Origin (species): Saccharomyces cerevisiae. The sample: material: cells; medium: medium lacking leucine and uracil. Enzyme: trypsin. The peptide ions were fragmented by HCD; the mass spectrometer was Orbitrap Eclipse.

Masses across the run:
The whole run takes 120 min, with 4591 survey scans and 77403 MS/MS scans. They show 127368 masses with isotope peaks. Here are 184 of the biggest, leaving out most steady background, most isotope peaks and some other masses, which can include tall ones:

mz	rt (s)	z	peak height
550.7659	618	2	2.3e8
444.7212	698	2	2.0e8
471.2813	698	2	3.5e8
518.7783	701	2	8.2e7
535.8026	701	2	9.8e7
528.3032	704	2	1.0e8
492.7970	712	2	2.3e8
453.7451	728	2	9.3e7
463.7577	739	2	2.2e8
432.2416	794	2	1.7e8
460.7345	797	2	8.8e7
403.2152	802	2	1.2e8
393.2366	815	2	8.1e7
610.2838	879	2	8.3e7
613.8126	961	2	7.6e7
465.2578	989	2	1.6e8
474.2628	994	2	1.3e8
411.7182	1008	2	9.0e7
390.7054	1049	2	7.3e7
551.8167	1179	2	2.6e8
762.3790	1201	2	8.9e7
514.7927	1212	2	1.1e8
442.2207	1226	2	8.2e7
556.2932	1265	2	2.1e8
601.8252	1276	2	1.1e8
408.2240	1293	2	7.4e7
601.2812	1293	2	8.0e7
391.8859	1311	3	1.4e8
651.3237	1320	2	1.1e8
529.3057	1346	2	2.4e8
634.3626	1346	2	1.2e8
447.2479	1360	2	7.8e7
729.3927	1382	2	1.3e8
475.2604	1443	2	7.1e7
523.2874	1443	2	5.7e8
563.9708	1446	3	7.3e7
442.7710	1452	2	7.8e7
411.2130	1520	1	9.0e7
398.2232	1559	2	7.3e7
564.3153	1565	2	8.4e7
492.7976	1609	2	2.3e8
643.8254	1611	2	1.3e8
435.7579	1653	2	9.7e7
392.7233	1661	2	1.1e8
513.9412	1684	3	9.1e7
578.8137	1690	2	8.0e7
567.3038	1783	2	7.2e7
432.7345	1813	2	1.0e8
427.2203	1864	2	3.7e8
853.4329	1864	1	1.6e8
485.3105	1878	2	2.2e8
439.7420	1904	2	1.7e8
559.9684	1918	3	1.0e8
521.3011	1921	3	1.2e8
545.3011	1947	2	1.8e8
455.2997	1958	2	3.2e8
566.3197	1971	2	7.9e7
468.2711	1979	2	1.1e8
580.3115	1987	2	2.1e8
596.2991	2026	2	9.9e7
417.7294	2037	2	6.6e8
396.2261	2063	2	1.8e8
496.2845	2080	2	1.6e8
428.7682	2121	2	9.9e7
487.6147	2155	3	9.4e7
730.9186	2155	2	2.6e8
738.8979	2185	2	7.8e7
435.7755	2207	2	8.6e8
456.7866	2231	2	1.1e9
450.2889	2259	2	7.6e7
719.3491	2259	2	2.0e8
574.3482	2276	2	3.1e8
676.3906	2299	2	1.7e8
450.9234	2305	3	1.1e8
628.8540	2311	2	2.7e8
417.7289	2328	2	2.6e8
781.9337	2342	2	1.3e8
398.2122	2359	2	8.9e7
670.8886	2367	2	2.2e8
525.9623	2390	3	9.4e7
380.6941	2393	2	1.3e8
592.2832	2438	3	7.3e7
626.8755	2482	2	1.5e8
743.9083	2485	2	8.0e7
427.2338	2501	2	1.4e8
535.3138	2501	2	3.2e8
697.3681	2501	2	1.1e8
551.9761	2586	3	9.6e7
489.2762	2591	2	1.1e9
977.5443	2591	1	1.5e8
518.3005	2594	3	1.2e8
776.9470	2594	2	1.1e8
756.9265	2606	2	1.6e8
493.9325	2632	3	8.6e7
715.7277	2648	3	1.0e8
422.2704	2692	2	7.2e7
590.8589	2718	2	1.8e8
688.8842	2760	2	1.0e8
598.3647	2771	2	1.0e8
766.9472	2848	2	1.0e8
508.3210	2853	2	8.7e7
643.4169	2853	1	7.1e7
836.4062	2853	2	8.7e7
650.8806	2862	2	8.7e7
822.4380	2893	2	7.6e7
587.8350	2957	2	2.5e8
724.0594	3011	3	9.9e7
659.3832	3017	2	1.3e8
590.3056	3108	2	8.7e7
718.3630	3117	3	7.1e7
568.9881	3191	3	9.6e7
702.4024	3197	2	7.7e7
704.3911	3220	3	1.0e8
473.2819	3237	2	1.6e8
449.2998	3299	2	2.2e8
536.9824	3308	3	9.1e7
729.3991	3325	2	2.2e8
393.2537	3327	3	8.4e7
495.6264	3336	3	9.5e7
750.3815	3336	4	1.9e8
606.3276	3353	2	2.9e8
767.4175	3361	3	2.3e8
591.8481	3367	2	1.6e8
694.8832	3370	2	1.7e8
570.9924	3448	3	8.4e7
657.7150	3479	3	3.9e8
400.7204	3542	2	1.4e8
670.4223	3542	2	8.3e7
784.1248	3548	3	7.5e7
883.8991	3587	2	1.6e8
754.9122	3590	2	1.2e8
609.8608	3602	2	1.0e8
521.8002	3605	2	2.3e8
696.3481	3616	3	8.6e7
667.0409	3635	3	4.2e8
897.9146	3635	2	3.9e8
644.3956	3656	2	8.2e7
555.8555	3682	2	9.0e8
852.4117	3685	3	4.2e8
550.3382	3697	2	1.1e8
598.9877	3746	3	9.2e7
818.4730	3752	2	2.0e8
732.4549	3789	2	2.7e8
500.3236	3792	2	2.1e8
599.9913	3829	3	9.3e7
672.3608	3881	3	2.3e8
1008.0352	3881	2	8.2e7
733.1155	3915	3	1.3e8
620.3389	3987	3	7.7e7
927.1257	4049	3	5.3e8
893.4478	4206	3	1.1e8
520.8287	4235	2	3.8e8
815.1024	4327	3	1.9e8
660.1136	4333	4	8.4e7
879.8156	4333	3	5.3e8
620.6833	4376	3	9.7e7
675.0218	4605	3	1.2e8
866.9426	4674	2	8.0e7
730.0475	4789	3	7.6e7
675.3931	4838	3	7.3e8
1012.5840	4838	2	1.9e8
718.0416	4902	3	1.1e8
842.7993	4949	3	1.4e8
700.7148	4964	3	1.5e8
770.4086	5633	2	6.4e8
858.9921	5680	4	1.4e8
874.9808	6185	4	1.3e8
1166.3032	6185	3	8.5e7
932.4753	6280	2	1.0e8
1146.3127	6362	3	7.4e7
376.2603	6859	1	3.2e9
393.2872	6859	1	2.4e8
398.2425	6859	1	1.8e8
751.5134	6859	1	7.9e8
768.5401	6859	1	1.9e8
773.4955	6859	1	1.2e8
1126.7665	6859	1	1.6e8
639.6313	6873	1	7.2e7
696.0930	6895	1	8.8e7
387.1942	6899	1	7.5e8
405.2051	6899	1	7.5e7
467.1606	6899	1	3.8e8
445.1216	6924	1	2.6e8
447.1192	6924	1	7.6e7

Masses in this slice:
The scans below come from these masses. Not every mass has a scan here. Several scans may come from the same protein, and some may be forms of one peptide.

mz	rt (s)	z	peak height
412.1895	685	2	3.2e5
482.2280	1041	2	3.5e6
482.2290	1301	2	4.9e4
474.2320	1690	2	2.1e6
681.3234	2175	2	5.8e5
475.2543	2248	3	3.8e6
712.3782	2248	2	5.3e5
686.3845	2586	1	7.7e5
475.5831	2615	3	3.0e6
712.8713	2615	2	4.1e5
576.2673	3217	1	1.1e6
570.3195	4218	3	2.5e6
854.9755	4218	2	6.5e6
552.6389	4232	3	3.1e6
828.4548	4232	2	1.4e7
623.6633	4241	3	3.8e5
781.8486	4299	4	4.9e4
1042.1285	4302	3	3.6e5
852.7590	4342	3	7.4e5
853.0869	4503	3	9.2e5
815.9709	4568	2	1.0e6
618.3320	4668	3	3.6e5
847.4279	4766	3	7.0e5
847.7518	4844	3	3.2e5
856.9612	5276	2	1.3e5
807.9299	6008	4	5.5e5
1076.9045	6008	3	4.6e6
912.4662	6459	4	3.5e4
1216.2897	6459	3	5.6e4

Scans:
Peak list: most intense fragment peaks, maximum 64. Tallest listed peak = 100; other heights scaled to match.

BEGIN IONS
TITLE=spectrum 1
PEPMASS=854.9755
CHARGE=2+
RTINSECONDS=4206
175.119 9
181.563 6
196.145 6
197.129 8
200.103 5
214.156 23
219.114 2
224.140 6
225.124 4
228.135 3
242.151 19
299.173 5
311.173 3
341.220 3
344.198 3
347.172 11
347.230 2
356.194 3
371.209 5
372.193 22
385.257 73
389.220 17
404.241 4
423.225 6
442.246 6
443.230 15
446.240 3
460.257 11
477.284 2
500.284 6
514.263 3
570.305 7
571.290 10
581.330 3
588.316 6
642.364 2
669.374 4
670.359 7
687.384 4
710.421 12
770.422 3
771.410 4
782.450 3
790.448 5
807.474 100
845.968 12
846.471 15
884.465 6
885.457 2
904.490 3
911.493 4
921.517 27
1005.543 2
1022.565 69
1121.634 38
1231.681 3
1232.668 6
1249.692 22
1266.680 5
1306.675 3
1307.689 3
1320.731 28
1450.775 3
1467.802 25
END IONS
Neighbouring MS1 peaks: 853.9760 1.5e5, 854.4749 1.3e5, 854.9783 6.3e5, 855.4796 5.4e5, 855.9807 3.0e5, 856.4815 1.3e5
Putative peptide: QLFAQVTNPPIDPIR (99%)
From: Glutamate synthase [NADH] (GLT1, Q12680)
Fragment annotation:
  807.474 y7
  385.257 y3
  1022.565 y9
  1121.634 y10
  1320.731 y12
  921.517 y8
  1467.802 y13
  214.156 a2
  1249.692 y11
  372.193 b3-NH3
  242.151 b2
  389.220 b3
  443.230 b4-NH3
  846.471 parent-H2O²⁺+i
  845.968 parent-H2O²⁺
  710.421 y6
  460.257 b4
  347.172 int. FAQ
  571.290 b5-NH3
  175.119 y1
  670.359 b6-NH3
  570.305 b5-H2O
  224.140 b2-H2O
  423.225 int. PPID
  500.284 y4
  442.246 b4-H2O
  588.316 b5
  884.465 b8-H2O
  1232.668 y11-NH3
  790.448 y7-NH3
  299.173 int. AQV
  200.103 int. AQ
  371.209 b3-H2O
  687.384 b6
  404.241 y7²⁺
  669.374 b6-H2O
  771.410 b7-NH3
  225.124 b2-NH3
  228.135 int. QV
  1307.689 b12-H2O+i
  1306.675 b12-H2O
  770.422 b7-H2O
  1231.681 y11-H2O
  1450.775 y13-NH3
  446.240 int. FAQV
  904.490 y8-NH3
  219.114 int. FA
  885.457 b8-NH3
  1005.543 y9-NH3

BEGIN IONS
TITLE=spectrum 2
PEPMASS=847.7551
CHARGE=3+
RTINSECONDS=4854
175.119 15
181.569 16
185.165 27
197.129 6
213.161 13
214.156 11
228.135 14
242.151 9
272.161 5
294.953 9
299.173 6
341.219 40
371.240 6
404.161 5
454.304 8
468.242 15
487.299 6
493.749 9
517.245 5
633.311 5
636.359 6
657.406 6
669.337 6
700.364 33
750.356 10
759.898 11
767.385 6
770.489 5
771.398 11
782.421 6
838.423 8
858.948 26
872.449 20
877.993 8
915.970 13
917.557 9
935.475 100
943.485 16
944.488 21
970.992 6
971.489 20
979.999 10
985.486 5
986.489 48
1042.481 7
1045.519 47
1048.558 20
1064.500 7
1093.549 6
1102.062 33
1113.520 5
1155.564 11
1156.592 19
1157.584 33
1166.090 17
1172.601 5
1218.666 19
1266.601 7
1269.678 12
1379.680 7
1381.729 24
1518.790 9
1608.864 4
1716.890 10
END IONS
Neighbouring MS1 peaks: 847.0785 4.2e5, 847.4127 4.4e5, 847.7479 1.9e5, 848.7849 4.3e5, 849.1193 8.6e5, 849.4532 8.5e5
Putative peptide: GAVSSDGN[Deamidated]GDGAGILLGIPHEFMK[Acetyl]R (60%)
From: Glutamate synthase [NADH] (GLT1, Q12680), if the peptide is right
Fragment annotation:
  986.489 y7
  1156.592 y9
  175.119 y1
  228.135 b3
  1269.678 y10
  493.749 y7²⁺

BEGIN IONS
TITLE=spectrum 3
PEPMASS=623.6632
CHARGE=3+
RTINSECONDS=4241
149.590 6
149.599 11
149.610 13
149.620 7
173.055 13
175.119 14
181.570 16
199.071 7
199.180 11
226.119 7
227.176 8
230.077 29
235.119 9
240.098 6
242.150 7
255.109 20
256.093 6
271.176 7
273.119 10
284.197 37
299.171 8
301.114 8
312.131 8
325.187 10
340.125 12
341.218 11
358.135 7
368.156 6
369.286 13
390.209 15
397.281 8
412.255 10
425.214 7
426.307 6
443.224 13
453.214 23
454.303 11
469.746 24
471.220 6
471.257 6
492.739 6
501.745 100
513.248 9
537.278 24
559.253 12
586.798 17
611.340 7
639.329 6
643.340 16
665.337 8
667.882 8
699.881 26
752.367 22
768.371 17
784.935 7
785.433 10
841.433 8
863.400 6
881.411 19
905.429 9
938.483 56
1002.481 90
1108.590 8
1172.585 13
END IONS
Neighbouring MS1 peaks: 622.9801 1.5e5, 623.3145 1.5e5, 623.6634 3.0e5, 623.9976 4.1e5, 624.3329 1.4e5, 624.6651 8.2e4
Putative peptide: GDGAGILLGIPHEFM[Oxidation]K[Acetyl]R (99%)
From: Glutamate synthase [NADH] (GLT1, Q12680)
Fragment annotation:
  501.745 y7²⁺
  1002.481 y7
  938.483 y7-CH4SO
  284.197 int. GIL
  230.077 b3
  699.881 y11²⁺
  469.746 y7-CH4SO²⁺
  453.214 y6²⁺
  586.798 y9²⁺
  768.371 y5
  643.340 y10²⁺
  175.119 y1
  173.055 b2
  443.224 a6
  1172.585 y9
  340.125 b5-H2O
  199.180 int. IL-CO
  785.433 y13²⁺+i
  273.119 a4
  905.429 y6
  235.119 int. PH
  227.176 int. IL
  301.114 b4
  299.171 int. GAGI
  667.882 y11-CH4SO²⁺
  841.433 y6-CH4SO
  397.281 int. GILL
  1108.590 y9-CH4SO
  611.340 y10-CH4SO²⁺
  242.150 int. AGI
  358.135 b5
  784.935 y13²⁺
  639.329 y4
  492.739 y7-H2O²⁺
  471.220 b6

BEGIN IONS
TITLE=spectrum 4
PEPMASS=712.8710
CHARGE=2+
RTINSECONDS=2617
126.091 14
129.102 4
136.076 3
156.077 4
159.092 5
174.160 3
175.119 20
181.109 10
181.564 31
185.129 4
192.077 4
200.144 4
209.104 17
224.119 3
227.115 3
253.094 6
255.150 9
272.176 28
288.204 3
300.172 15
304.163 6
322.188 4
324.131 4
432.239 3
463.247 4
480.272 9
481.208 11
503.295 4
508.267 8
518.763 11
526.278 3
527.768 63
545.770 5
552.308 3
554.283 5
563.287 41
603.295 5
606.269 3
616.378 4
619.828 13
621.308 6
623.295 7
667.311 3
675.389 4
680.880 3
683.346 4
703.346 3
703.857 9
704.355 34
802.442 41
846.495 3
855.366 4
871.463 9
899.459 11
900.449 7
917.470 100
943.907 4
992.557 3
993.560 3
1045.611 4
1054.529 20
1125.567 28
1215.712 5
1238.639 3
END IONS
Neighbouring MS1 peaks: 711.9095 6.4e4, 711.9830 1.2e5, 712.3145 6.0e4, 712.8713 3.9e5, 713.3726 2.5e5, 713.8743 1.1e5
Putative peptide: WLAHN[Deamidated]GEINTLR (99%)
From: Glutamate synthase [NADH] (GLT1, Q12680)
Fragment annotation:
  917.470 y8
  527.768 y9²⁺
  802.442 y7
  563.287 y10²⁺
  704.355 parent-NH3²⁺
  272.176 a2
  1125.567 y10
  1054.529 y9
  175.119 y1
  209.104 int. AH
  300.172 b2
  619.828 y11²⁺
  899.459 y8-H2O
  518.763 y9-H2O²⁺
  181.109 int. AH-CO
  480.272 a4
  703.857 parent-H2O²⁺
  508.267 b4
  900.449 y8-NH3
  623.295 b5
  253.094 int. HN[Deamidated]
  159.092 immonium W
  554.283 y10-H2O²⁺
  503.295 y4
  322.188 int. LAH
  324.131 int. AHN[Deamidated]
  616.378 y5
  185.129 int. LA
  606.269 b5-NH3
  288.204 y2
  1238.639 y11

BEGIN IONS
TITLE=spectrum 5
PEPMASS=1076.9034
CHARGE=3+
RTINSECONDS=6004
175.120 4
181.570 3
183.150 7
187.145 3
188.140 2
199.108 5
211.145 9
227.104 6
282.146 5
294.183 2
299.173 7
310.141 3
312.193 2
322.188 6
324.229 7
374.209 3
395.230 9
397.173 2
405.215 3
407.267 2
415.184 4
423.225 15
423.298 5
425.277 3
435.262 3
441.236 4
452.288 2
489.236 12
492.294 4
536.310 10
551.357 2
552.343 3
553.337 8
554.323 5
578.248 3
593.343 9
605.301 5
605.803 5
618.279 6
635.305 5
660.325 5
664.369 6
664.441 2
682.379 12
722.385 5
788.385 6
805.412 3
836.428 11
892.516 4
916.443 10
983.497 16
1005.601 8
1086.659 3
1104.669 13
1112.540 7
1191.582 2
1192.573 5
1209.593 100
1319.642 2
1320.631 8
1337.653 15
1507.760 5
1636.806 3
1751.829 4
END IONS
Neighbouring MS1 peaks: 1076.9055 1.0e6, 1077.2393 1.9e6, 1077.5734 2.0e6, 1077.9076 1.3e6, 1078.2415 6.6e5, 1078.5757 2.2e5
Putative peptide: EPTILQPLLVPLYDEK[Acetyl]QPEFNETK[Acetyl]FR (90%)
From: Glutamate synthase [NADH] (GLT1, Q12680)
Fragment annotation:
  1209.593 y9
  983.497 y7
  423.225 b4-H2O
  1337.653 y10
  1104.669 b10
  682.379 b6
  489.236 int. PLYD
  836.428 y6
  536.310 b5-H2O
  593.343 y4
  211.145 int. PL
  553.337 int. PTILQ
  1320.631 y10-NH3
  1005.601 b9
  1112.540 y8
  183.150 int. PL-CO
  299.173 int. K[Acetyl]Q
  324.229 int. PLL
  664.369 b6-H2O
  788.385 int. PLYDEK[Acetyl]
  618.279 int. PLYDE
  227.104 b2
  322.188 y2
  1507.760 y11
  605.803 y9²⁺+i
  605.301 y9²⁺
  660.325 y10-H2O²⁺
  722.385 y5
  1192.573 y9-NH3
  199.108 a2
  554.323 b5
  423.298 int. PLLV
  415.184 int. DEK[Acetyl]
  175.120 y1
  1751.829 y13
  492.294 y3
  892.516 b8
  441.236 b4
  310.141 b3-H2O
  374.209 int. PLY
  1086.659 b10-H2O
  578.248 int. YDEK[Acetyl]
  1636.806 y12
  425.277 int. PTIL
  294.183 int. PTI-H2O
  452.288 int. ILQP
  1191.582 y9-H2O
  397.173 int. DEK[Acetyl]-H2O
  1319.642 y10-H2O
  312.193 int. PTI

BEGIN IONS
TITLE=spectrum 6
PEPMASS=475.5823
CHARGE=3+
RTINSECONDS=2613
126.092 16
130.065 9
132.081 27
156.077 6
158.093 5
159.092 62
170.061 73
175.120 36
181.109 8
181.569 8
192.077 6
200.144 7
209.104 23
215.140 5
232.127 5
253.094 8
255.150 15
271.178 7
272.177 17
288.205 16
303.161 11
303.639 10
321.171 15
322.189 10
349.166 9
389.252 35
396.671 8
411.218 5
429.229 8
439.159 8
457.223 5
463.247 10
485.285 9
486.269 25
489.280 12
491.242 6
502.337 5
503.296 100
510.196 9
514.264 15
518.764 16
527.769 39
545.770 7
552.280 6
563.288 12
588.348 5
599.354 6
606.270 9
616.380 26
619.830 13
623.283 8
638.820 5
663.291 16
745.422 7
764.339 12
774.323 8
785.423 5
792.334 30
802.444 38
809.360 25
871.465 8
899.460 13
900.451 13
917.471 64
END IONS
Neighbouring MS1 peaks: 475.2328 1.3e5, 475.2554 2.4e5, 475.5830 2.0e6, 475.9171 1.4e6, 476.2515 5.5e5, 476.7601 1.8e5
Same neutral mass as scan 4, at another charge and at about the same time. Shared peaks include that scan's y2, y4, y5, y7, y8, y9²⁺, y10²⁺ and y11²⁺.
Putative peptide: WLAHN[Deamidated]GEINTLR (99%)
From: Glutamate synthase [NADH] (GLT1, Q12680)
Fragment annotation:
  503.296 y4
  917.471 y8
  159.092 immonium W
  527.769 y9²⁺
  802.444 y7
  175.120 y1
  389.252 y3
  792.334 b7-NH3
  616.380 y5
  486.269 y4-NH3
  809.360 b7
  209.104 int. AH
  272.177 a2
  518.764 y9-H2O²⁺
  288.205 y2
  663.291 b6-NH3
  899.460 y8-H2O
  619.830 y11²⁺
  900.451 y8-NH3
  563.288 y10²⁺
  322.189 int. LAH
  303.639 b5-NH3²⁺
  485.285 y4-H2O
  606.270 b5-NH3
  253.094 int. HN[Deamidated]
  396.671 b7-NH3²⁺
  439.159 int. HN[Deamidated]GE
  181.109 int. AH-CO
  745.422 y6
  271.178 y2-NH3
  599.354 y5-NH3
  215.140 int. TL
  785.423 y7-NH3
  158.093 y1-NH3

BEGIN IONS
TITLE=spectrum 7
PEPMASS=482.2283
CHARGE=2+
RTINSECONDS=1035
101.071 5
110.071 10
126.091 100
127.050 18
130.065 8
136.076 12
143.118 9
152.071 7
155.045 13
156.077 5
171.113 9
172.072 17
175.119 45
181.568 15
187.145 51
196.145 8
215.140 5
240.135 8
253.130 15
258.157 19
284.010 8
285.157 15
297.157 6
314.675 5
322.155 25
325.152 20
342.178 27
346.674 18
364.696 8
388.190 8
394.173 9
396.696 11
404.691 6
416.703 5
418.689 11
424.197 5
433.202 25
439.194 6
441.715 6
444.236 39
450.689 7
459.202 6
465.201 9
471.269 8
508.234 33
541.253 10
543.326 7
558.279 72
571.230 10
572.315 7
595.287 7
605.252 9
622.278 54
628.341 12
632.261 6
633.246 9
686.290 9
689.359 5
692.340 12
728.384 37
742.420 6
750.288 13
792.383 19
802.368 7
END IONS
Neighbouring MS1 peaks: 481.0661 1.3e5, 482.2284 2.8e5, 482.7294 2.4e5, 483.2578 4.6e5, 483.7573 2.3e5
Putative peptide: GNK[Acetyl]NWM[Oxidation]R (99%)
From: Glutamate synthase [NADH] (GLT1, Q12680)
Fragment annotation:
  126.091 immonium K(ac)-NH3
  558.279 y4-CH4SO
  622.278 y4
  175.119 y1
  444.236 y3-CH4SO
  728.384 y5-CH4SO
  508.234 y3
  342.178 b3
  322.155 y2
  325.152 b3-NH3
  792.383 y5
  258.157 y2-CH4SO
  172.072 b2
  155.045 b2-NH3
  396.696 y5²⁺
  143.118 immonium K(ac)
  605.252 y4-NH3
  364.696 y5-CH4SO²⁺
  439.194 b4-NH3

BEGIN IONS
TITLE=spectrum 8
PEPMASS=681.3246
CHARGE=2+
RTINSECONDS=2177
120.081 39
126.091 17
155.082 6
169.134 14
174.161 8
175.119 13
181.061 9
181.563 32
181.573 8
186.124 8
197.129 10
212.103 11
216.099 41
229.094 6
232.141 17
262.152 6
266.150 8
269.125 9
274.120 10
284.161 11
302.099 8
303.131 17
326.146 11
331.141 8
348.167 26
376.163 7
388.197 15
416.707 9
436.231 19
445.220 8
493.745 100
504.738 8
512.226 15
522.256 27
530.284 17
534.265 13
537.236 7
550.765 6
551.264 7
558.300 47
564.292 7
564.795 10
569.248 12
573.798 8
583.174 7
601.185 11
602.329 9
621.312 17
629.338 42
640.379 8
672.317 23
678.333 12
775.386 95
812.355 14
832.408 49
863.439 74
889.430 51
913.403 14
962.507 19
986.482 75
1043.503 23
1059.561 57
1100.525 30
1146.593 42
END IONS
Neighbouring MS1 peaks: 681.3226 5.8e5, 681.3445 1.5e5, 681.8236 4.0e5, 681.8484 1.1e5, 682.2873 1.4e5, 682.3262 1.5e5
Putative peptide: GGFGGPGGPGGQGFGR (99%)
From: Uncharacterized protein YNL208W (YNL208W, P40159)
Fragment annotation:
  493.745 y11²⁺
  775.386 y8
  986.482 y11
  889.430 y10
  832.408 y9
  120.081 immonium F
  1100.525 y13
  522.256 y12²⁺
  348.167 a5
  1043.503 y12
  672.317 parent-H2O²⁺
  436.231 y4
  232.141 y2
  621.312 y6
  512.226 b7-H2O
  388.197 y8²⁺
  175.119 y1
  678.333 y7
  569.248 b8-H2O
  212.103 int. GGP
  416.707 y9²⁺
  269.125 int. GGPG
  445.220 y10²⁺
  376.163 b5
  564.292 y5
  551.264 y13²⁺+i
  550.765 y13²⁺
  155.082 int. GP

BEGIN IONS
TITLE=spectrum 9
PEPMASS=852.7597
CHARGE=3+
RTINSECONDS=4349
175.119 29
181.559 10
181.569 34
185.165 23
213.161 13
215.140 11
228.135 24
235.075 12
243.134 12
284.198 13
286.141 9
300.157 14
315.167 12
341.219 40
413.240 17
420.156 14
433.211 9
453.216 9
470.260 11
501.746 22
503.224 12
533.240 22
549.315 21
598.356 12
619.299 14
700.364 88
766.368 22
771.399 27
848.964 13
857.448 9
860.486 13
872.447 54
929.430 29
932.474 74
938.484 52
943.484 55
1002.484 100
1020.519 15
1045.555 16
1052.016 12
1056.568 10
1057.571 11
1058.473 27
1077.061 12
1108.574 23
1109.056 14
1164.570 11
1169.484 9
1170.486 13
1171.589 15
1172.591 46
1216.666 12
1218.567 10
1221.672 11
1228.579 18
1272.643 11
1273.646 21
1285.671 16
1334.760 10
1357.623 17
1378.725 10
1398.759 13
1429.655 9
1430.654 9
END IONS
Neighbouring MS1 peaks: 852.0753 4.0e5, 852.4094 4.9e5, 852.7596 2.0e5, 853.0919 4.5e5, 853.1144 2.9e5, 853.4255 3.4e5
Relative to scan 3, this peptide measures about 687.29 Da heavier. Shared peaks include scan 3's y1, y6²⁺, y7, y7²⁺ and y9.
Putative peptide: GAVSSDGNGDGAGILLGIPHEFM[Oxidation]K[Acetyl]R (90%)
From: Glutamate synthase [NADH] (GLT1, Q12680)
Fragment annotation:
  1002.484 y7
  938.484 y7-CH4SO
  1172.591 y9
  175.119 y1
  228.135 b3
  501.746 y7²⁺
  1285.671 y10
  1020.519 y19²⁺
  284.198 int. GIL
  848.964 y15²⁺
  1398.759 y11
  315.167 b4
  1221.672 y10-CH4SO
  1334.760 y11-CH4SO
  453.216 y6²⁺

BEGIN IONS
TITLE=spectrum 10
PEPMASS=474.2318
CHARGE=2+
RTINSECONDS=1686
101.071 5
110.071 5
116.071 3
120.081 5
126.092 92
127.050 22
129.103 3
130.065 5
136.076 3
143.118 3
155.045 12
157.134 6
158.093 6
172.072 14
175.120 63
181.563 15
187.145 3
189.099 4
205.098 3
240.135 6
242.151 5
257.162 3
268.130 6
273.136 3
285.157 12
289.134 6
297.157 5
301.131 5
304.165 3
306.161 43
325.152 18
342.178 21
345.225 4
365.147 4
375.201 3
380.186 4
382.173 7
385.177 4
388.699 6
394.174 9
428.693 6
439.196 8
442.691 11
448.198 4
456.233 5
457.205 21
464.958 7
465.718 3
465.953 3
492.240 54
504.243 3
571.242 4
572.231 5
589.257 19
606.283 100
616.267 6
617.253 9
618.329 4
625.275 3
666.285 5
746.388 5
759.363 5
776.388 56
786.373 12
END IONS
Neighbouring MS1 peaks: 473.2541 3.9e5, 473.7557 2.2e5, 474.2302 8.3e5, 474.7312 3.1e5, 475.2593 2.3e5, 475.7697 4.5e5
Compared with scan 7, this peptide measures about 15.99 Da lighter. The peaks in common include scan 7's b2, b3 and y1. Moved by the same mass, divided by the ion's charge: that scan's y2 to 306.161, y3 to 492.240, y4 to 606.283, y5 to 776.388, y5²⁺ to 388.699.
Putative peptide: GNK[Acetyl]NWMR (99%)
From: Glutamate synthase [NADH] (GLT1, Q12680)
Fragment annotation:
  606.283 y4
  126.092 immonium K(ac)-NH3
  175.120 y1
  776.388 y5
  492.240 y3
  306.161 y2
  342.178 b3
  589.257 y4-NH3
  325.152 b3-NH3
  172.072 b2
  285.157 int. NK[Acetyl]
  155.045 b2-NH3
  439.196 b4-NH3
  158.093 y1-NH3
  388.699 y5²⁺
  289.134 y2-NH3
  301.131 int. NW
  759.363 y5-NH3
  380.186 y5-NH3²⁺
  143.118 immonium K(ac)
  465.718 parent-NH3²⁺
  625.275 b5-NH3
  273.136 int. NW-CO
  257.162 int. NK[Acetyl]-CO

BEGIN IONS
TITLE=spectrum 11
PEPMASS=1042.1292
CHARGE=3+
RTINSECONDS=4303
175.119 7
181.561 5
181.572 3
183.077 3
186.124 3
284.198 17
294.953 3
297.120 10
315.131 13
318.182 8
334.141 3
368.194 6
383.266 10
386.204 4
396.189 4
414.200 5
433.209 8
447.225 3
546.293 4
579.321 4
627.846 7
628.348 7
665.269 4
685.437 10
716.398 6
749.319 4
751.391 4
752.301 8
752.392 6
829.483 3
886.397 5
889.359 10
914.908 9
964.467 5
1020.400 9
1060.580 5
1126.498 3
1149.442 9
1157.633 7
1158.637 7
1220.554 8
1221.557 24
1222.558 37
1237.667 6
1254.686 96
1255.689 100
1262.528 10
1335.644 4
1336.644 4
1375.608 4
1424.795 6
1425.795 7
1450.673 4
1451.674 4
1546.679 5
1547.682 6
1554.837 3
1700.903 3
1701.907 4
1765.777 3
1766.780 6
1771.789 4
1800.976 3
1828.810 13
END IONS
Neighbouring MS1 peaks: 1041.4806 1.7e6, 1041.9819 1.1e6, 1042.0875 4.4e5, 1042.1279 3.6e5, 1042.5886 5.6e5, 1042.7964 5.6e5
Putative peptide: EANVMSLEC[Carbamidomethyl]YVGPQGNLLEMHSSQC[Carbamidomethyl]DR (99%)
From: Glutamate synthase [NADH] (GLT1, Q12680)
Fragment annotation:
  1221.557 b22-H2O²⁺
  1828.810 y16
  315.131 b3
  297.120 b3-H2O
  1262.528 y10
  889.359 y7
  1149.442 y9
  914.908 y16²⁺
  1020.400 y8
  752.301 y6
  175.119 y1
  1547.682 y13+i
  414.200 b4
  886.397 y15²⁺
  1546.679 y13
  396.189 b4-H2O
  1771.789 y15
  1375.608 y11
  665.269 y5
  386.204 a4
  183.077 b2-H2O

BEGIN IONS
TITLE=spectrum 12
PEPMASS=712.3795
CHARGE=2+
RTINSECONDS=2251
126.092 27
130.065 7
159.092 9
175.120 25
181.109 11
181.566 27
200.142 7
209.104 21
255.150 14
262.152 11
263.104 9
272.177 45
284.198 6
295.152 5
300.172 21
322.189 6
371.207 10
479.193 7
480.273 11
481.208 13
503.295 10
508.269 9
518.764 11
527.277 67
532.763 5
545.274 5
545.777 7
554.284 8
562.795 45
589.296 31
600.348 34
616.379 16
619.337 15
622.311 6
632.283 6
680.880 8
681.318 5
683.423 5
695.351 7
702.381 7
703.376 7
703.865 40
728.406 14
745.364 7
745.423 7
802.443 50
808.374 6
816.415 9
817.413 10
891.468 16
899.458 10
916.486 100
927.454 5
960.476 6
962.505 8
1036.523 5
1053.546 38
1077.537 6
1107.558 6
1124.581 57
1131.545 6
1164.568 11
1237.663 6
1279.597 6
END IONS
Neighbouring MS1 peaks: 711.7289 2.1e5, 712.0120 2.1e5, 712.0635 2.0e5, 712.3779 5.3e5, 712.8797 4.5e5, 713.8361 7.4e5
Against scan 6, this peptide measures about 0.98 Da lighter. Recurring here: scan 6's y1, y4, y5, y6 and y7. Shifted by that mass, divided by the ion's charge: scan 6's b7 to 808.374, y8 to 916.486, y9²⁺ to 527.277, y10²⁺ to 562.795, y11²⁺ to 619.337.
Putative peptide: WLAHNGEINTLR (99%)
From: Glutamate synthase [NADH] (GLT1, Q12680)
Fragment annotation:
  916.486 y8
  527.277 y9²⁺
  1124.581 y10
  802.443 y7
  562.795 y10²⁺
  272.177 a2
  703.865 parent-NH3²⁺
  1053.546 y9
  175.120 y1
  209.104 int. AH
  300.172 b2
  616.379 y5
  619.337 y11²⁺
  181.109 int. AH-CO
  480.273 a4
  518.764 y9-NH3²⁺
  503.295 y4
  899.458 y8-NH3
  371.207 b3
  159.092 immonium W
  508.269 b4
  554.284 y10-NH3²⁺
  703.376 parent-H2O²⁺
  745.423 y6
  322.189 int. LAH
  808.374 b7
  622.311 b5
  1237.663 y11
  1107.558 y10-NH3
  1036.523 y9-NH3

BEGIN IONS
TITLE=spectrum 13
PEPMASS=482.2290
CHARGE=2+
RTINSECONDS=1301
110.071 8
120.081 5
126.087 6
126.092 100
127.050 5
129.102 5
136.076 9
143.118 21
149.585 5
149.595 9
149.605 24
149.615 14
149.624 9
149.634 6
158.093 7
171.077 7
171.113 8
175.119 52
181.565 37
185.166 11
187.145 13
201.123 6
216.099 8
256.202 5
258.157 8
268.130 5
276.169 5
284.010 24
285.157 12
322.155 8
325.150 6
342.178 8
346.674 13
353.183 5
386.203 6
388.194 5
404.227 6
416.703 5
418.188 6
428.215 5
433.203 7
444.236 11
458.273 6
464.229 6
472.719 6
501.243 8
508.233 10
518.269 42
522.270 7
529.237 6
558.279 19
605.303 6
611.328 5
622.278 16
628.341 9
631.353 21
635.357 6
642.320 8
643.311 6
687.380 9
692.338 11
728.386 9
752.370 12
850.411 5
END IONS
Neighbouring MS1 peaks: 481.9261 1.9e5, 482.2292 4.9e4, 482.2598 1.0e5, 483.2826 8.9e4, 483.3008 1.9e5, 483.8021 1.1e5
The same precursor as scan 7, but 4 min later. Recurring here: scan 7's b3, y1, y2, y3 and y4.
Putative peptide: GNK[Acetyl]NWM[Oxidation]R (85%)
From: Glutamate synthase [NADH] (GLT1, Q12680)
Fragment annotation:
  126.092 immonium K(ac)-NH3
  175.119 y1
  143.118 immonium K(ac)
  558.279 y4-CH4SO
  622.278 y4
  444.236 y3-CH4SO
  508.233 y3
  728.386 y5-CH4SO
  258.157 y2-CH4SO
  322.155 y2
  342.178 b3
  158.093 y1-NH3
  325.150 b3-NH3

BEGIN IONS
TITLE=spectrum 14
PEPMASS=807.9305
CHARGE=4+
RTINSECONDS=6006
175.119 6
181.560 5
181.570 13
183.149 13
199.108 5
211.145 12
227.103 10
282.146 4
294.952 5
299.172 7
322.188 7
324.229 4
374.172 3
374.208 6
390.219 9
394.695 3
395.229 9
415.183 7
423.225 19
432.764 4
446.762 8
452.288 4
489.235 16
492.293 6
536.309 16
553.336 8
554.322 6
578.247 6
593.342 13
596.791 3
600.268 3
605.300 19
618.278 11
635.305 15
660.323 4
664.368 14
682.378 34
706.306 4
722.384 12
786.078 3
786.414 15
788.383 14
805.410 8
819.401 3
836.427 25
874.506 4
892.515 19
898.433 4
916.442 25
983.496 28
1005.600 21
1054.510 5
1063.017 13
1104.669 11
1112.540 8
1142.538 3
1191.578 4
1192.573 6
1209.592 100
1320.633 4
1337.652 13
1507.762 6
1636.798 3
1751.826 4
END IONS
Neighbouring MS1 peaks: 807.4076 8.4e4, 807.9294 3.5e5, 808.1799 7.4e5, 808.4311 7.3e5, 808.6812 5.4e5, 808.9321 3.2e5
The same neutral mass as scan 5, at another charge and at about the same time. Shared peaks include that scan's y7, y8, y9, y9²⁺, y10, y11, y12 and y13.
Putative peptide: EPTILQPLLVPLYDEK[Acetyl]QPEFNETK[Acetyl]FR (90%)
From: Glutamate synthase [NADH] (GLT1, Q12680)
Fragment annotation:
  1209.592 y9
  682.378 b6
  983.496 y7
  836.427 y6
  1005.600 b9
  605.300 y9²⁺
  892.515 b8
  423.225 b4-H2O
  489.235 int. PLYD
  536.309 b5-H2O
  788.383 int. PLYDEK[Acetyl]
  664.368 b6-H2O
  1063.017 y16²⁺
  593.342 y4
  1337.652 y10
  183.149 int. PL-CO
  722.384 y5
  211.145 int. PL
  1104.669 b10
  618.278 int. PLYDE
  227.103 b2
  553.336 int. PTILQ
  1112.540 y8
  299.172 int. K[Acetyl]Q
  415.183 int. DEK[Acetyl]
  322.188 y2
  578.247 int. YDEK[Acetyl]
  492.293 y3
  374.208 int. PLY
  1192.573 y9-NH3
  175.119 y1
  1507.762 y11
  554.322 b5
  1054.510 y16-NH3²⁺
  199.108 a2
  874.506 b8-H2O
  1751.826 y13
  1320.633 y10-NH3
  324.229 int. PLL
  660.323 y10-H2O²⁺
  1191.578 y9-H2O
  452.288 int. ILQP
  1636.798 y12
  374.172 int. PEF
  819.401 y6-NH3
  596.791 y9-NH3²⁺

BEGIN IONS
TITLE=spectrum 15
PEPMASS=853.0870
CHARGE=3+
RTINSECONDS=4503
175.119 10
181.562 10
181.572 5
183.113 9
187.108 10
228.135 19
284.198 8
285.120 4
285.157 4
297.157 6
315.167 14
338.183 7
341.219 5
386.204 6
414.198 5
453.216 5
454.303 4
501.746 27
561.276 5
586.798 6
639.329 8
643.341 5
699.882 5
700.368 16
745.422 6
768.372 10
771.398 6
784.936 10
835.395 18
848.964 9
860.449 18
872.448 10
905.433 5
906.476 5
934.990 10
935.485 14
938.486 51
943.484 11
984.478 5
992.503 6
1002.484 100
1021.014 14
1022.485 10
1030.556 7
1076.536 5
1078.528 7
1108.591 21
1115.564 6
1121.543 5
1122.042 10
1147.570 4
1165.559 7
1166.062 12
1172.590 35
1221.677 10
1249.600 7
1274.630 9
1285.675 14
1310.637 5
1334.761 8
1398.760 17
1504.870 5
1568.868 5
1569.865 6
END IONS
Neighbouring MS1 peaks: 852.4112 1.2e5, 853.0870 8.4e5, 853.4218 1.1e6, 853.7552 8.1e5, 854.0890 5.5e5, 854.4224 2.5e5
Against scan 9, this peptide measures about 0.98 Da heavier. Shared peaks include that scan's y1, y6²⁺, y7, y7²⁺, y9, y10, y11 and y15²⁺. Shifted by that mass, divided by the ion's charge: that scan's y19²⁺ to 1021.014.
Putative peptide: GAVSSDGN[Deamidated]GDGAGILLGIPHEFM[Oxidation]K[Acetyl]R (90%)
From: Glutamate synthase [NADH] (GLT1, Q12680)
Fragment annotation:
  1002.484 y7
  938.486 y7-CH4SO
  1172.590 y9
  501.746 y7²⁺
  1108.591 y9-CH4SO
  228.135 b3
  1398.760 y11
  1285.675 y10
  315.167 b4
  935.485 y17²⁺+i
  1021.014 y19²⁺
  1166.062 y22²⁺+i
  784.936 y13²⁺
  934.990 y17²⁺
  187.108 int. VS
  1221.677 y10-CH4SO
  768.372 y5
  1122.042 y21²⁺
  175.119 y1
  848.964 y15²⁺
  1334.761 y11-CH4SO
  284.198 int. GIL
  639.329 y4
  1078.528 y20²⁺
  1165.559 y22²⁺
  586.798 y9²⁺
  1115.564 y8
  1569.865 y13+i
  992.503 y18²⁺
  297.157 b4-H2O
  453.216 y6²⁺
  643.341 y10²⁺
  699.882 y11²⁺
  984.478 y7-H2O
  905.433 y6
  906.476 y16²⁺
  1568.868 y13
  1504.870 y13-CH4SO

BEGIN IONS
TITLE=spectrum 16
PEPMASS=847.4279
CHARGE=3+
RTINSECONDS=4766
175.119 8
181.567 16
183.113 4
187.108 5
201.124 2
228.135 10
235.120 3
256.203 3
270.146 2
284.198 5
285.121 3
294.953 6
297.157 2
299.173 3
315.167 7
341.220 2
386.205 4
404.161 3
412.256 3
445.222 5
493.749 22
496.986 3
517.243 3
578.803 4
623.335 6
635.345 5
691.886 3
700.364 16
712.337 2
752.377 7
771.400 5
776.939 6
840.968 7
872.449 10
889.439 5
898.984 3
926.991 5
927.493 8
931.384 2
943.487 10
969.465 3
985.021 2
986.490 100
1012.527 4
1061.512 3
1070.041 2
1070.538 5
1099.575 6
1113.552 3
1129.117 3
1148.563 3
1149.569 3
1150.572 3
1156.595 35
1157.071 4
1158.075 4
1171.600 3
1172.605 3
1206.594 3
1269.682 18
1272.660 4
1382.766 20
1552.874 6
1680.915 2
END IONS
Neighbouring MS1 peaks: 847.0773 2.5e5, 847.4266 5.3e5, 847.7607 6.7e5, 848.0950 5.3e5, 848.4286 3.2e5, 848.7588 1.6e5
Against scan 9, this peptide measures about 16.00 Da lighter. Shared peaks include scan 9's b3, b4 and y1. Shifted by that mass, divided by the ion's charge: that scan's y6²⁺ to 445.222, y7 to 986.490, y7²⁺ to 493.749, y9 to 1156.595, y10 to 1269.682.
Putative peptide: GAVSSDGNGDGAGILLGIPHEFMK[Acetyl]R (99%)
From: Glutamate synthase [NADH] (GLT1, Q12680)
Fragment annotation:
  986.490 y7
  1156.595 y9
  493.749 y7²⁺
  1382.766 y11
  1269.682 y10
  228.135 b3
  175.119 y1
  927.493 y17²⁺+i
  315.167 b4
  752.377 y5
  840.968 y15²⁺
  1552.874 y13
  623.335 y4
  776.939 y13²⁺
  1099.575 y8
  187.108 int. VS
  445.222 y6²⁺
  926.991 y17²⁺
  1070.538 y20²⁺+i
  284.198 int. GIL
  635.345 y10²⁺
  889.439 y6
  1012.527 y19²⁺
  1157.071 y22²⁺
  578.803 y9²⁺
  1113.552 y21²⁺
  691.886 y11²⁺
  969.465 y7-NH3
  299.173 int. GAGI
  1148.563 y22-NH3²⁺
  235.120 int. PH
  1680.915 y15
  1070.041 y20²⁺
  297.157 b4-H2O

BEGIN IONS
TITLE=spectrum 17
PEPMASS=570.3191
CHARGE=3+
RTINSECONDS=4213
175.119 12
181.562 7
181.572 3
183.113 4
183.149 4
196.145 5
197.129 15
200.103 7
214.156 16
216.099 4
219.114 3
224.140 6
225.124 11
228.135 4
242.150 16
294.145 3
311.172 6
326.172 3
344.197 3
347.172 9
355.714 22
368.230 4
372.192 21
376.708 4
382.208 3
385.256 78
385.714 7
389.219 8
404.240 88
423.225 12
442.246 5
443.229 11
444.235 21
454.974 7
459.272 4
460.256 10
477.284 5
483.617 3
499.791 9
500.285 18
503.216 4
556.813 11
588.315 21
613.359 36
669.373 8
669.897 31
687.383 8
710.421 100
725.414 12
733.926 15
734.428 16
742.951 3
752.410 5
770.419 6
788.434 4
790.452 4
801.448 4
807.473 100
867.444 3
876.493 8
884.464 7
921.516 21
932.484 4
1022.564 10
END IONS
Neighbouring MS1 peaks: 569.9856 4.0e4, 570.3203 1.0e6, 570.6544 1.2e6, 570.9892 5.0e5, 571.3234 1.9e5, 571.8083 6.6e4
Same neutral mass as scan 1, at another charge and at about the same time. Recurring here: that scan's y1, y3, y4, y6, y7, y7²⁺, y8 and y9.
Putative peptide: QLFAQVTNPPIDPIR (99%)
From: Glutamate synthase [NADH] (GLT1, Q12680)
Fragment annotation:
  807.473 y7
  710.421 y6
  404.240 y7²⁺
  385.256 y3
  355.714 y6²⁺
  921.516 y8
  372.192 b3-NH3
  588.315 b5
  500.285 y4
  242.150 b2
  214.156 a2
  423.225 int. PPID
  175.119 y1
  225.124 b2-NH3
  443.229 b4-NH3
  1022.564 y9
  460.256 b4
  347.172 int. FAQ
  389.219 b3
  669.373 b6-H2O
  687.383 b6
  884.464 b8-H2O
  200.103 int. AQ
  770.419 b7-H2O
  224.140 b2-H2O
  442.246 b4-H2O
  228.135 int. QV
  216.099 int. TN
  790.452 y7-NH3
  788.434 b7
  368.230 y3-NH3
  219.114 int. FA
  326.172 int. PID

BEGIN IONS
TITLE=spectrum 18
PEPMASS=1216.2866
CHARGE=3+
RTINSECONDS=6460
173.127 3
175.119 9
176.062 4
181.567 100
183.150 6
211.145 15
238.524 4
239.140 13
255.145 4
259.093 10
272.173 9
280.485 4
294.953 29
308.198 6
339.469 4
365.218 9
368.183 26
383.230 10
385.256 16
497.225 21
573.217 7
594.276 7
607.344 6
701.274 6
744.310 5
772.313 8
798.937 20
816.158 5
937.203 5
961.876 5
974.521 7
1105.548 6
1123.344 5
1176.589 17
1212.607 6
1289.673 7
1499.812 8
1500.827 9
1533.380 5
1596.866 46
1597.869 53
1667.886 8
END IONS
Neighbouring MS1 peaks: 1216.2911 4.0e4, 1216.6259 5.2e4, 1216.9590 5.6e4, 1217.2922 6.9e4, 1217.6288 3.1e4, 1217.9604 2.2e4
Putative peptide: [Acetyl]-PVEEPLATLSSIPDSSADQAPPLIADEFTLDLPR (90%)
From: Transcription factor tau 95 kDa subunit (TFC1, P32367)
Fragment annotation:
  1597.869 y14+i
  1596.866 y14
  368.183 b3
  497.225 b4
  798.937 y14²⁺
  1176.589 y10
  385.256 y3
  211.145 a2
  239.140 b2
  259.093 int. EE
  383.230 int. PLAT
  272.173 y2
  1500.827 y13+i
  175.119 y1
  1499.812 y13
  974.521 b9-H2O
  1289.673 y11
  594.276 b5
  573.217 int. PDSSAD
  308.198 int. PPL
  1105.548 y9
  607.344 int. PPLIAD
  255.145 y2-NH3

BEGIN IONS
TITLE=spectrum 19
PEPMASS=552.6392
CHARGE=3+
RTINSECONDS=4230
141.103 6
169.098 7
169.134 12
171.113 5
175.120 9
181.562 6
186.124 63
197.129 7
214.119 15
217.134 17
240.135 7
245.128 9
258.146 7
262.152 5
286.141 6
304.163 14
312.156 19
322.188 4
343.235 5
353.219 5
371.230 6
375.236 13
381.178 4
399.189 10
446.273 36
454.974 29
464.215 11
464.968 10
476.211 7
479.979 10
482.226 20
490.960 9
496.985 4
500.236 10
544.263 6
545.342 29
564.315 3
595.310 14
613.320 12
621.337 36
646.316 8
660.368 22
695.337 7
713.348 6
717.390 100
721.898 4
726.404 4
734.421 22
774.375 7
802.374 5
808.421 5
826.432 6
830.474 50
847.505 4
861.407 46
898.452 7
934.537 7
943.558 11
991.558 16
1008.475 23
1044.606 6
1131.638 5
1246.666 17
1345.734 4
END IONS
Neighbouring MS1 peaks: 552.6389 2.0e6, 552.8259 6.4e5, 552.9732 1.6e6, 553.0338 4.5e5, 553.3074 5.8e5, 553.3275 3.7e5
Putative peptide: NVPVDSTILGDVALSR (99%)
From: Glutamate synthase [NADH] (GLT1, Q12680)
Fragment annotation:
  717.390 y7
  186.124 a2
  830.474 y8
  446.273 y4
  545.342 y5
  660.368 y6
  312.156 int. PVD
  1246.666 y12
  214.119 b2
  375.236 y3
  169.134 int. VP-CO
  613.320 int. PVDSTI
  943.558 y9
  500.236 int. PVDST
  399.189 int. PVDS
  175.120 y1
  245.128 y2-NH3
  695.337 b7-H2O
  197.129 int. VP
  371.230 int. VALS
  286.141 int. LGD
  826.432 b8
  713.348 b7
  1044.606 y10
  262.152 y2
  1131.638 y11
  808.421 b8-H2O
  171.113 int. LG
  721.898 y14²⁺
  1345.734 y13

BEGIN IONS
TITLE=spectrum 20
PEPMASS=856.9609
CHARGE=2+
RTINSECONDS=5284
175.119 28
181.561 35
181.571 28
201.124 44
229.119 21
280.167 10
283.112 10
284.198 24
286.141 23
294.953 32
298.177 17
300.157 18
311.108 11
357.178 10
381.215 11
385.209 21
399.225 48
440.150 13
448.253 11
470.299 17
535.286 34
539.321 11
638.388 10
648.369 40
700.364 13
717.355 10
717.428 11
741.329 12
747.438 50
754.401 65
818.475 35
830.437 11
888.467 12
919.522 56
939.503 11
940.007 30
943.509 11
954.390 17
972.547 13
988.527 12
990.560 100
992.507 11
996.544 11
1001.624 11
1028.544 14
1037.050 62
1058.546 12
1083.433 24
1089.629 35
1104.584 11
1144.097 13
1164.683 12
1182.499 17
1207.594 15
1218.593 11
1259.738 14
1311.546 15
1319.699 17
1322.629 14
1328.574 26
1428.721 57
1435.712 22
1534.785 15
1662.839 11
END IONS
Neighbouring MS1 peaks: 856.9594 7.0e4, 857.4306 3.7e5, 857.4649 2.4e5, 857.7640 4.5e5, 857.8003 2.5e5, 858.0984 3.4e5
Putative peptide: unknown

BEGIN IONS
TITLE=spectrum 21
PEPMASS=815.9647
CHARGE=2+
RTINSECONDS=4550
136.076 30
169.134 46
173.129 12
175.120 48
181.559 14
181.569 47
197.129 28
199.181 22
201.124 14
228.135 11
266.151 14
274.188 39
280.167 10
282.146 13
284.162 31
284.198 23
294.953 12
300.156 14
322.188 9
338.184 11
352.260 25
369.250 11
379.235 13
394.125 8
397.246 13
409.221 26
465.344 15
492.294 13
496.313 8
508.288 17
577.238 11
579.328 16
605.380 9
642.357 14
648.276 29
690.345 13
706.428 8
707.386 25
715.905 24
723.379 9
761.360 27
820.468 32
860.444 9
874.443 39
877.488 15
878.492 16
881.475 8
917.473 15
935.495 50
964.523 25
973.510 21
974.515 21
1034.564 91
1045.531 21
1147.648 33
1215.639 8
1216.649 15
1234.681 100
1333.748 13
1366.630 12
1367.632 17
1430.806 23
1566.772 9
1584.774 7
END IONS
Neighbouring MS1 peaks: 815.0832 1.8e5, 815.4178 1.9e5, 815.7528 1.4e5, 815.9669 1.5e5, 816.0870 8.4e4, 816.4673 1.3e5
Putative peptide: VTPVSIVDNTIK[Acetyl]FR (99%)
From: Transcription factor tau 95 kDa subunit (TFC1, P32367)
Fragment annotation:
  1234.681 y10
  1034.564 y8
  935.495 y7
  175.120 y1
  169.134 int. PV-CO
  1147.648 y9
  820.468 y6
  284.162 int. PVS
  197.129 int. PV
  707.386 y12-NH3²⁺
  715.905 y12²⁺
  1430.806 y12
  284.198 int. IK[Acetyl]
  266.151 int. PVS-H2O
  201.124 b2
  397.246 b4
  492.294 y3
  1333.748 y11
  379.235 b4-H2O
  173.129 a2
  369.250 a4
  280.167 b3-H2O
  605.380 y4
  322.188 y2
  496.313 int. PVSIV
  706.428 y5

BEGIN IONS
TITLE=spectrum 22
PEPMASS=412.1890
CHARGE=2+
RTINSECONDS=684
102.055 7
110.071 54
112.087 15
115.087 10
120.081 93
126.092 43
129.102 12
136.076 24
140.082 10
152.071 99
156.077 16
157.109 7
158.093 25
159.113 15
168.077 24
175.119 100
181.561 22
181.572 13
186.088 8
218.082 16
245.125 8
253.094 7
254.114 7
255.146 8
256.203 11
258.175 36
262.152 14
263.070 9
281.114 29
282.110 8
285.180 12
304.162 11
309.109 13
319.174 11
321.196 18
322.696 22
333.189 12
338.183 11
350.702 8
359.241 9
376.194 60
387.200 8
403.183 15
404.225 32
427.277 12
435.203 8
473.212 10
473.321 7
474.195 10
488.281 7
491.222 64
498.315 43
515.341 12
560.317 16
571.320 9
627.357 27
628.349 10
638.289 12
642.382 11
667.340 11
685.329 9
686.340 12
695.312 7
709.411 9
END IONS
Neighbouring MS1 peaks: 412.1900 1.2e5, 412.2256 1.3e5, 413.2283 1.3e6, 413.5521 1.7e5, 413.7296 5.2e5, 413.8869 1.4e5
Putative peptide: QGFN[Deamidated]GGSR (99%)
From: Uncharacterized protein YNL208W (YNL208W, P40159)
Fragment annotation:
  175.119 y1
  120.081 immonium F
  491.222 y5
  376.194 y4
  158.093 a2
  168.077 b2-H2O
  112.087 immonium R-NH3
  403.183 parent-H2O²⁺
  262.152 y2
  638.289 y6
  319.174 y3
  473.212 y5-H2O
  474.195 y5-NH3
  245.125 y2-NH3
  186.088 b2
  157.109 y1-H2O
  695.312 y7

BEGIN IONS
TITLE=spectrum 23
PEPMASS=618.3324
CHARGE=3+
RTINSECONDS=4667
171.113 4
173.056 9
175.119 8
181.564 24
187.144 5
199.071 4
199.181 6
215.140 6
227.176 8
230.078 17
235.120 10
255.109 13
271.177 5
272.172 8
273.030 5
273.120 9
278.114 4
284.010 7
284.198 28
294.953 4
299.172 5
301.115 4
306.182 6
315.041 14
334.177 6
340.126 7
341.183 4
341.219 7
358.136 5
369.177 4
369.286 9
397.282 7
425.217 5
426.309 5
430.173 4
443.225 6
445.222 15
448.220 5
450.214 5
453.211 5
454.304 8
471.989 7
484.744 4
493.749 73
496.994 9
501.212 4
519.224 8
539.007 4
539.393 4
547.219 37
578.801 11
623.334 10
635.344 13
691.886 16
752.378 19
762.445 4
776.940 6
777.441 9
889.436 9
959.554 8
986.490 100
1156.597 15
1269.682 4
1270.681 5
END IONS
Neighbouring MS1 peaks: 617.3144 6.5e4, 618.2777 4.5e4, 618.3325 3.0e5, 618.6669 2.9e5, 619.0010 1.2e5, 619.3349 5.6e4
Against scan 3, this peptide measures about 15.99 Da lighter. Shared peaks include scan 3's b2, b3, b4, b5 and y1. Moved by the same mass, divided by the ion's charge: that scan's y4 to 623.334, y5 to 752.378, y6 to 889.436, y6²⁺ to 445.222, y7 to 986.490.
Putative peptide: GDGAGILLGIPHEFMK[Acetyl]R (99%)
From: Glutamate synthase [NADH] (GLT1, Q12680)
Fragment annotation:
  986.490 y7
  493.749 y7²⁺
  284.198 int. GIL
  752.378 y5
  230.078 b3
  691.886 y11²⁺
  1156.597 y9
  445.222 y6²⁺
  635.344 y10²⁺
  578.801 y9²⁺
  623.334 y4
  235.120 int. PH
  173.056 b2
  273.120 a4
  777.441 y13²⁺+i
  889.436 y6
  227.176 int. IL
  175.119 y1
  340.126 b5-H2O
  397.282 int. GILL
  776.940 y13²⁺
  199.181 int. IL-CO
  299.172 int. GAGI
  453.211 b6-H2O
  1270.681 y10+i
  358.136 b5
  1269.682 y10
  484.744 y7-H2O²⁺
  301.115 b4
  171.113 int. GI

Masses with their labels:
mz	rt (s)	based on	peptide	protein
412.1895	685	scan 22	QGFN[Deamidated]GGSR	YNL208W
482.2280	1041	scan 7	GNK[Acetyl]NWM[Oxidation]R	GLT1
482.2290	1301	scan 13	GNK[Acetyl]NWM[Oxidation]R	GLT1
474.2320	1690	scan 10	GNK[Acetyl]NWMR	GLT1
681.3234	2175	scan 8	GGFGGPGGPGGQGFGR	YNL208W
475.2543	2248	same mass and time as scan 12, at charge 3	WLAHNGEINTLR	GLT1
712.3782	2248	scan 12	WLAHNGEINTLR	GLT1
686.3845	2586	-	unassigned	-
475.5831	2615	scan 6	WLAHN[Deamidated]GEINTLR	GLT1
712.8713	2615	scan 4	WLAHN[Deamidated]GEINTLR	GLT1
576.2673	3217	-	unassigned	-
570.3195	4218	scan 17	QLFAQVTNPPIDPIR	GLT1
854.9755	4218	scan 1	QLFAQVTNPPIDPIR	GLT1
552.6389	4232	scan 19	NVPVDSTILGDVALSR	GLT1
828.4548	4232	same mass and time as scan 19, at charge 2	NVPVDSTILGDVALSR	GLT1
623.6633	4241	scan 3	GDGAGILLGIPHEFM[Oxidation]K[Acetyl]R	GLT1
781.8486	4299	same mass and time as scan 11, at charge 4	EANVMSLEC[Carbamidomethyl]YVGPQGNLLEMHSSQC[Carbamidomethyl]DR	GLT1
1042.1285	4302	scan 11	EANVMSLEC[Carbamidomethyl]YVGPQGNLLEMHSSQC[Carbamidomethyl]DR	GLT1
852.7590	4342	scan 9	GAVSSDGNGDGAGILLGIPHEFM[Oxidation]K[Acetyl]R	GLT1
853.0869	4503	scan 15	GAVSSDGN[Deamidated]GDGAGILLGIPHEFM[Oxidation]K[Acetyl]R	GLT1
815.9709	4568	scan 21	VTPVSIVDNTIK[Acetyl]FR	TFC1
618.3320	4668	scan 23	GDGAGILLGIPHEFMK[Acetyl]R	GLT1
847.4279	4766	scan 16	GAVSSDGNGDGAGILLGIPHEFMK[Acetyl]R	GLT1
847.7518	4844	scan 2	GAVSSDGN[Deamidated]GDGAGILLGIPHEFMK[Acetyl]R (uncertain)	GLT1, if the peptide is right
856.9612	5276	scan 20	unassigned	-
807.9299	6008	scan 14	EPTILQPLLVPLYDEK[Acetyl]QPEFNETK[Acetyl]FR	GLT1
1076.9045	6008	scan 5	EPTILQPLLVPLYDEK[Acetyl]QPEFNETK[Acetyl]FR	GLT1
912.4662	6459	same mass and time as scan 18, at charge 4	[Acetyl]-PVEEPLATLSSIPDSSADQAPPLIADEFTLDLPR	TFC1
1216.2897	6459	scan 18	[Acetyl]-PVEEPLATLSSIPDSSADQAPPLIADEFTLDLPR	TFC1

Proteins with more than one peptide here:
- Scans 1, 3, 4, 5, 6, 7, 9, 10, 11, 12, 13, 14, 15, 16, 17, 19 and 23: 8 peptides of Glutamate synthase [NADH] (GLT1, Q12680). These scans cover residues 85-109, 166-207, 287-305 and 566-607 of its 2145 residues. Scan 2 may belong here too.
- Scans 8 and 22: 2 peptides of Uncharacterized protein YNL208W (YNL208W, P40159). These scans cover residues 124-139 and 191-198 of its 199 residues.
- Scans 18 and 21: 2 peptides of Transcription factor tau 95 kDa subunit (TFC1, P32367). These scans cover residues 2-35 and 148-161 of its 649 residues.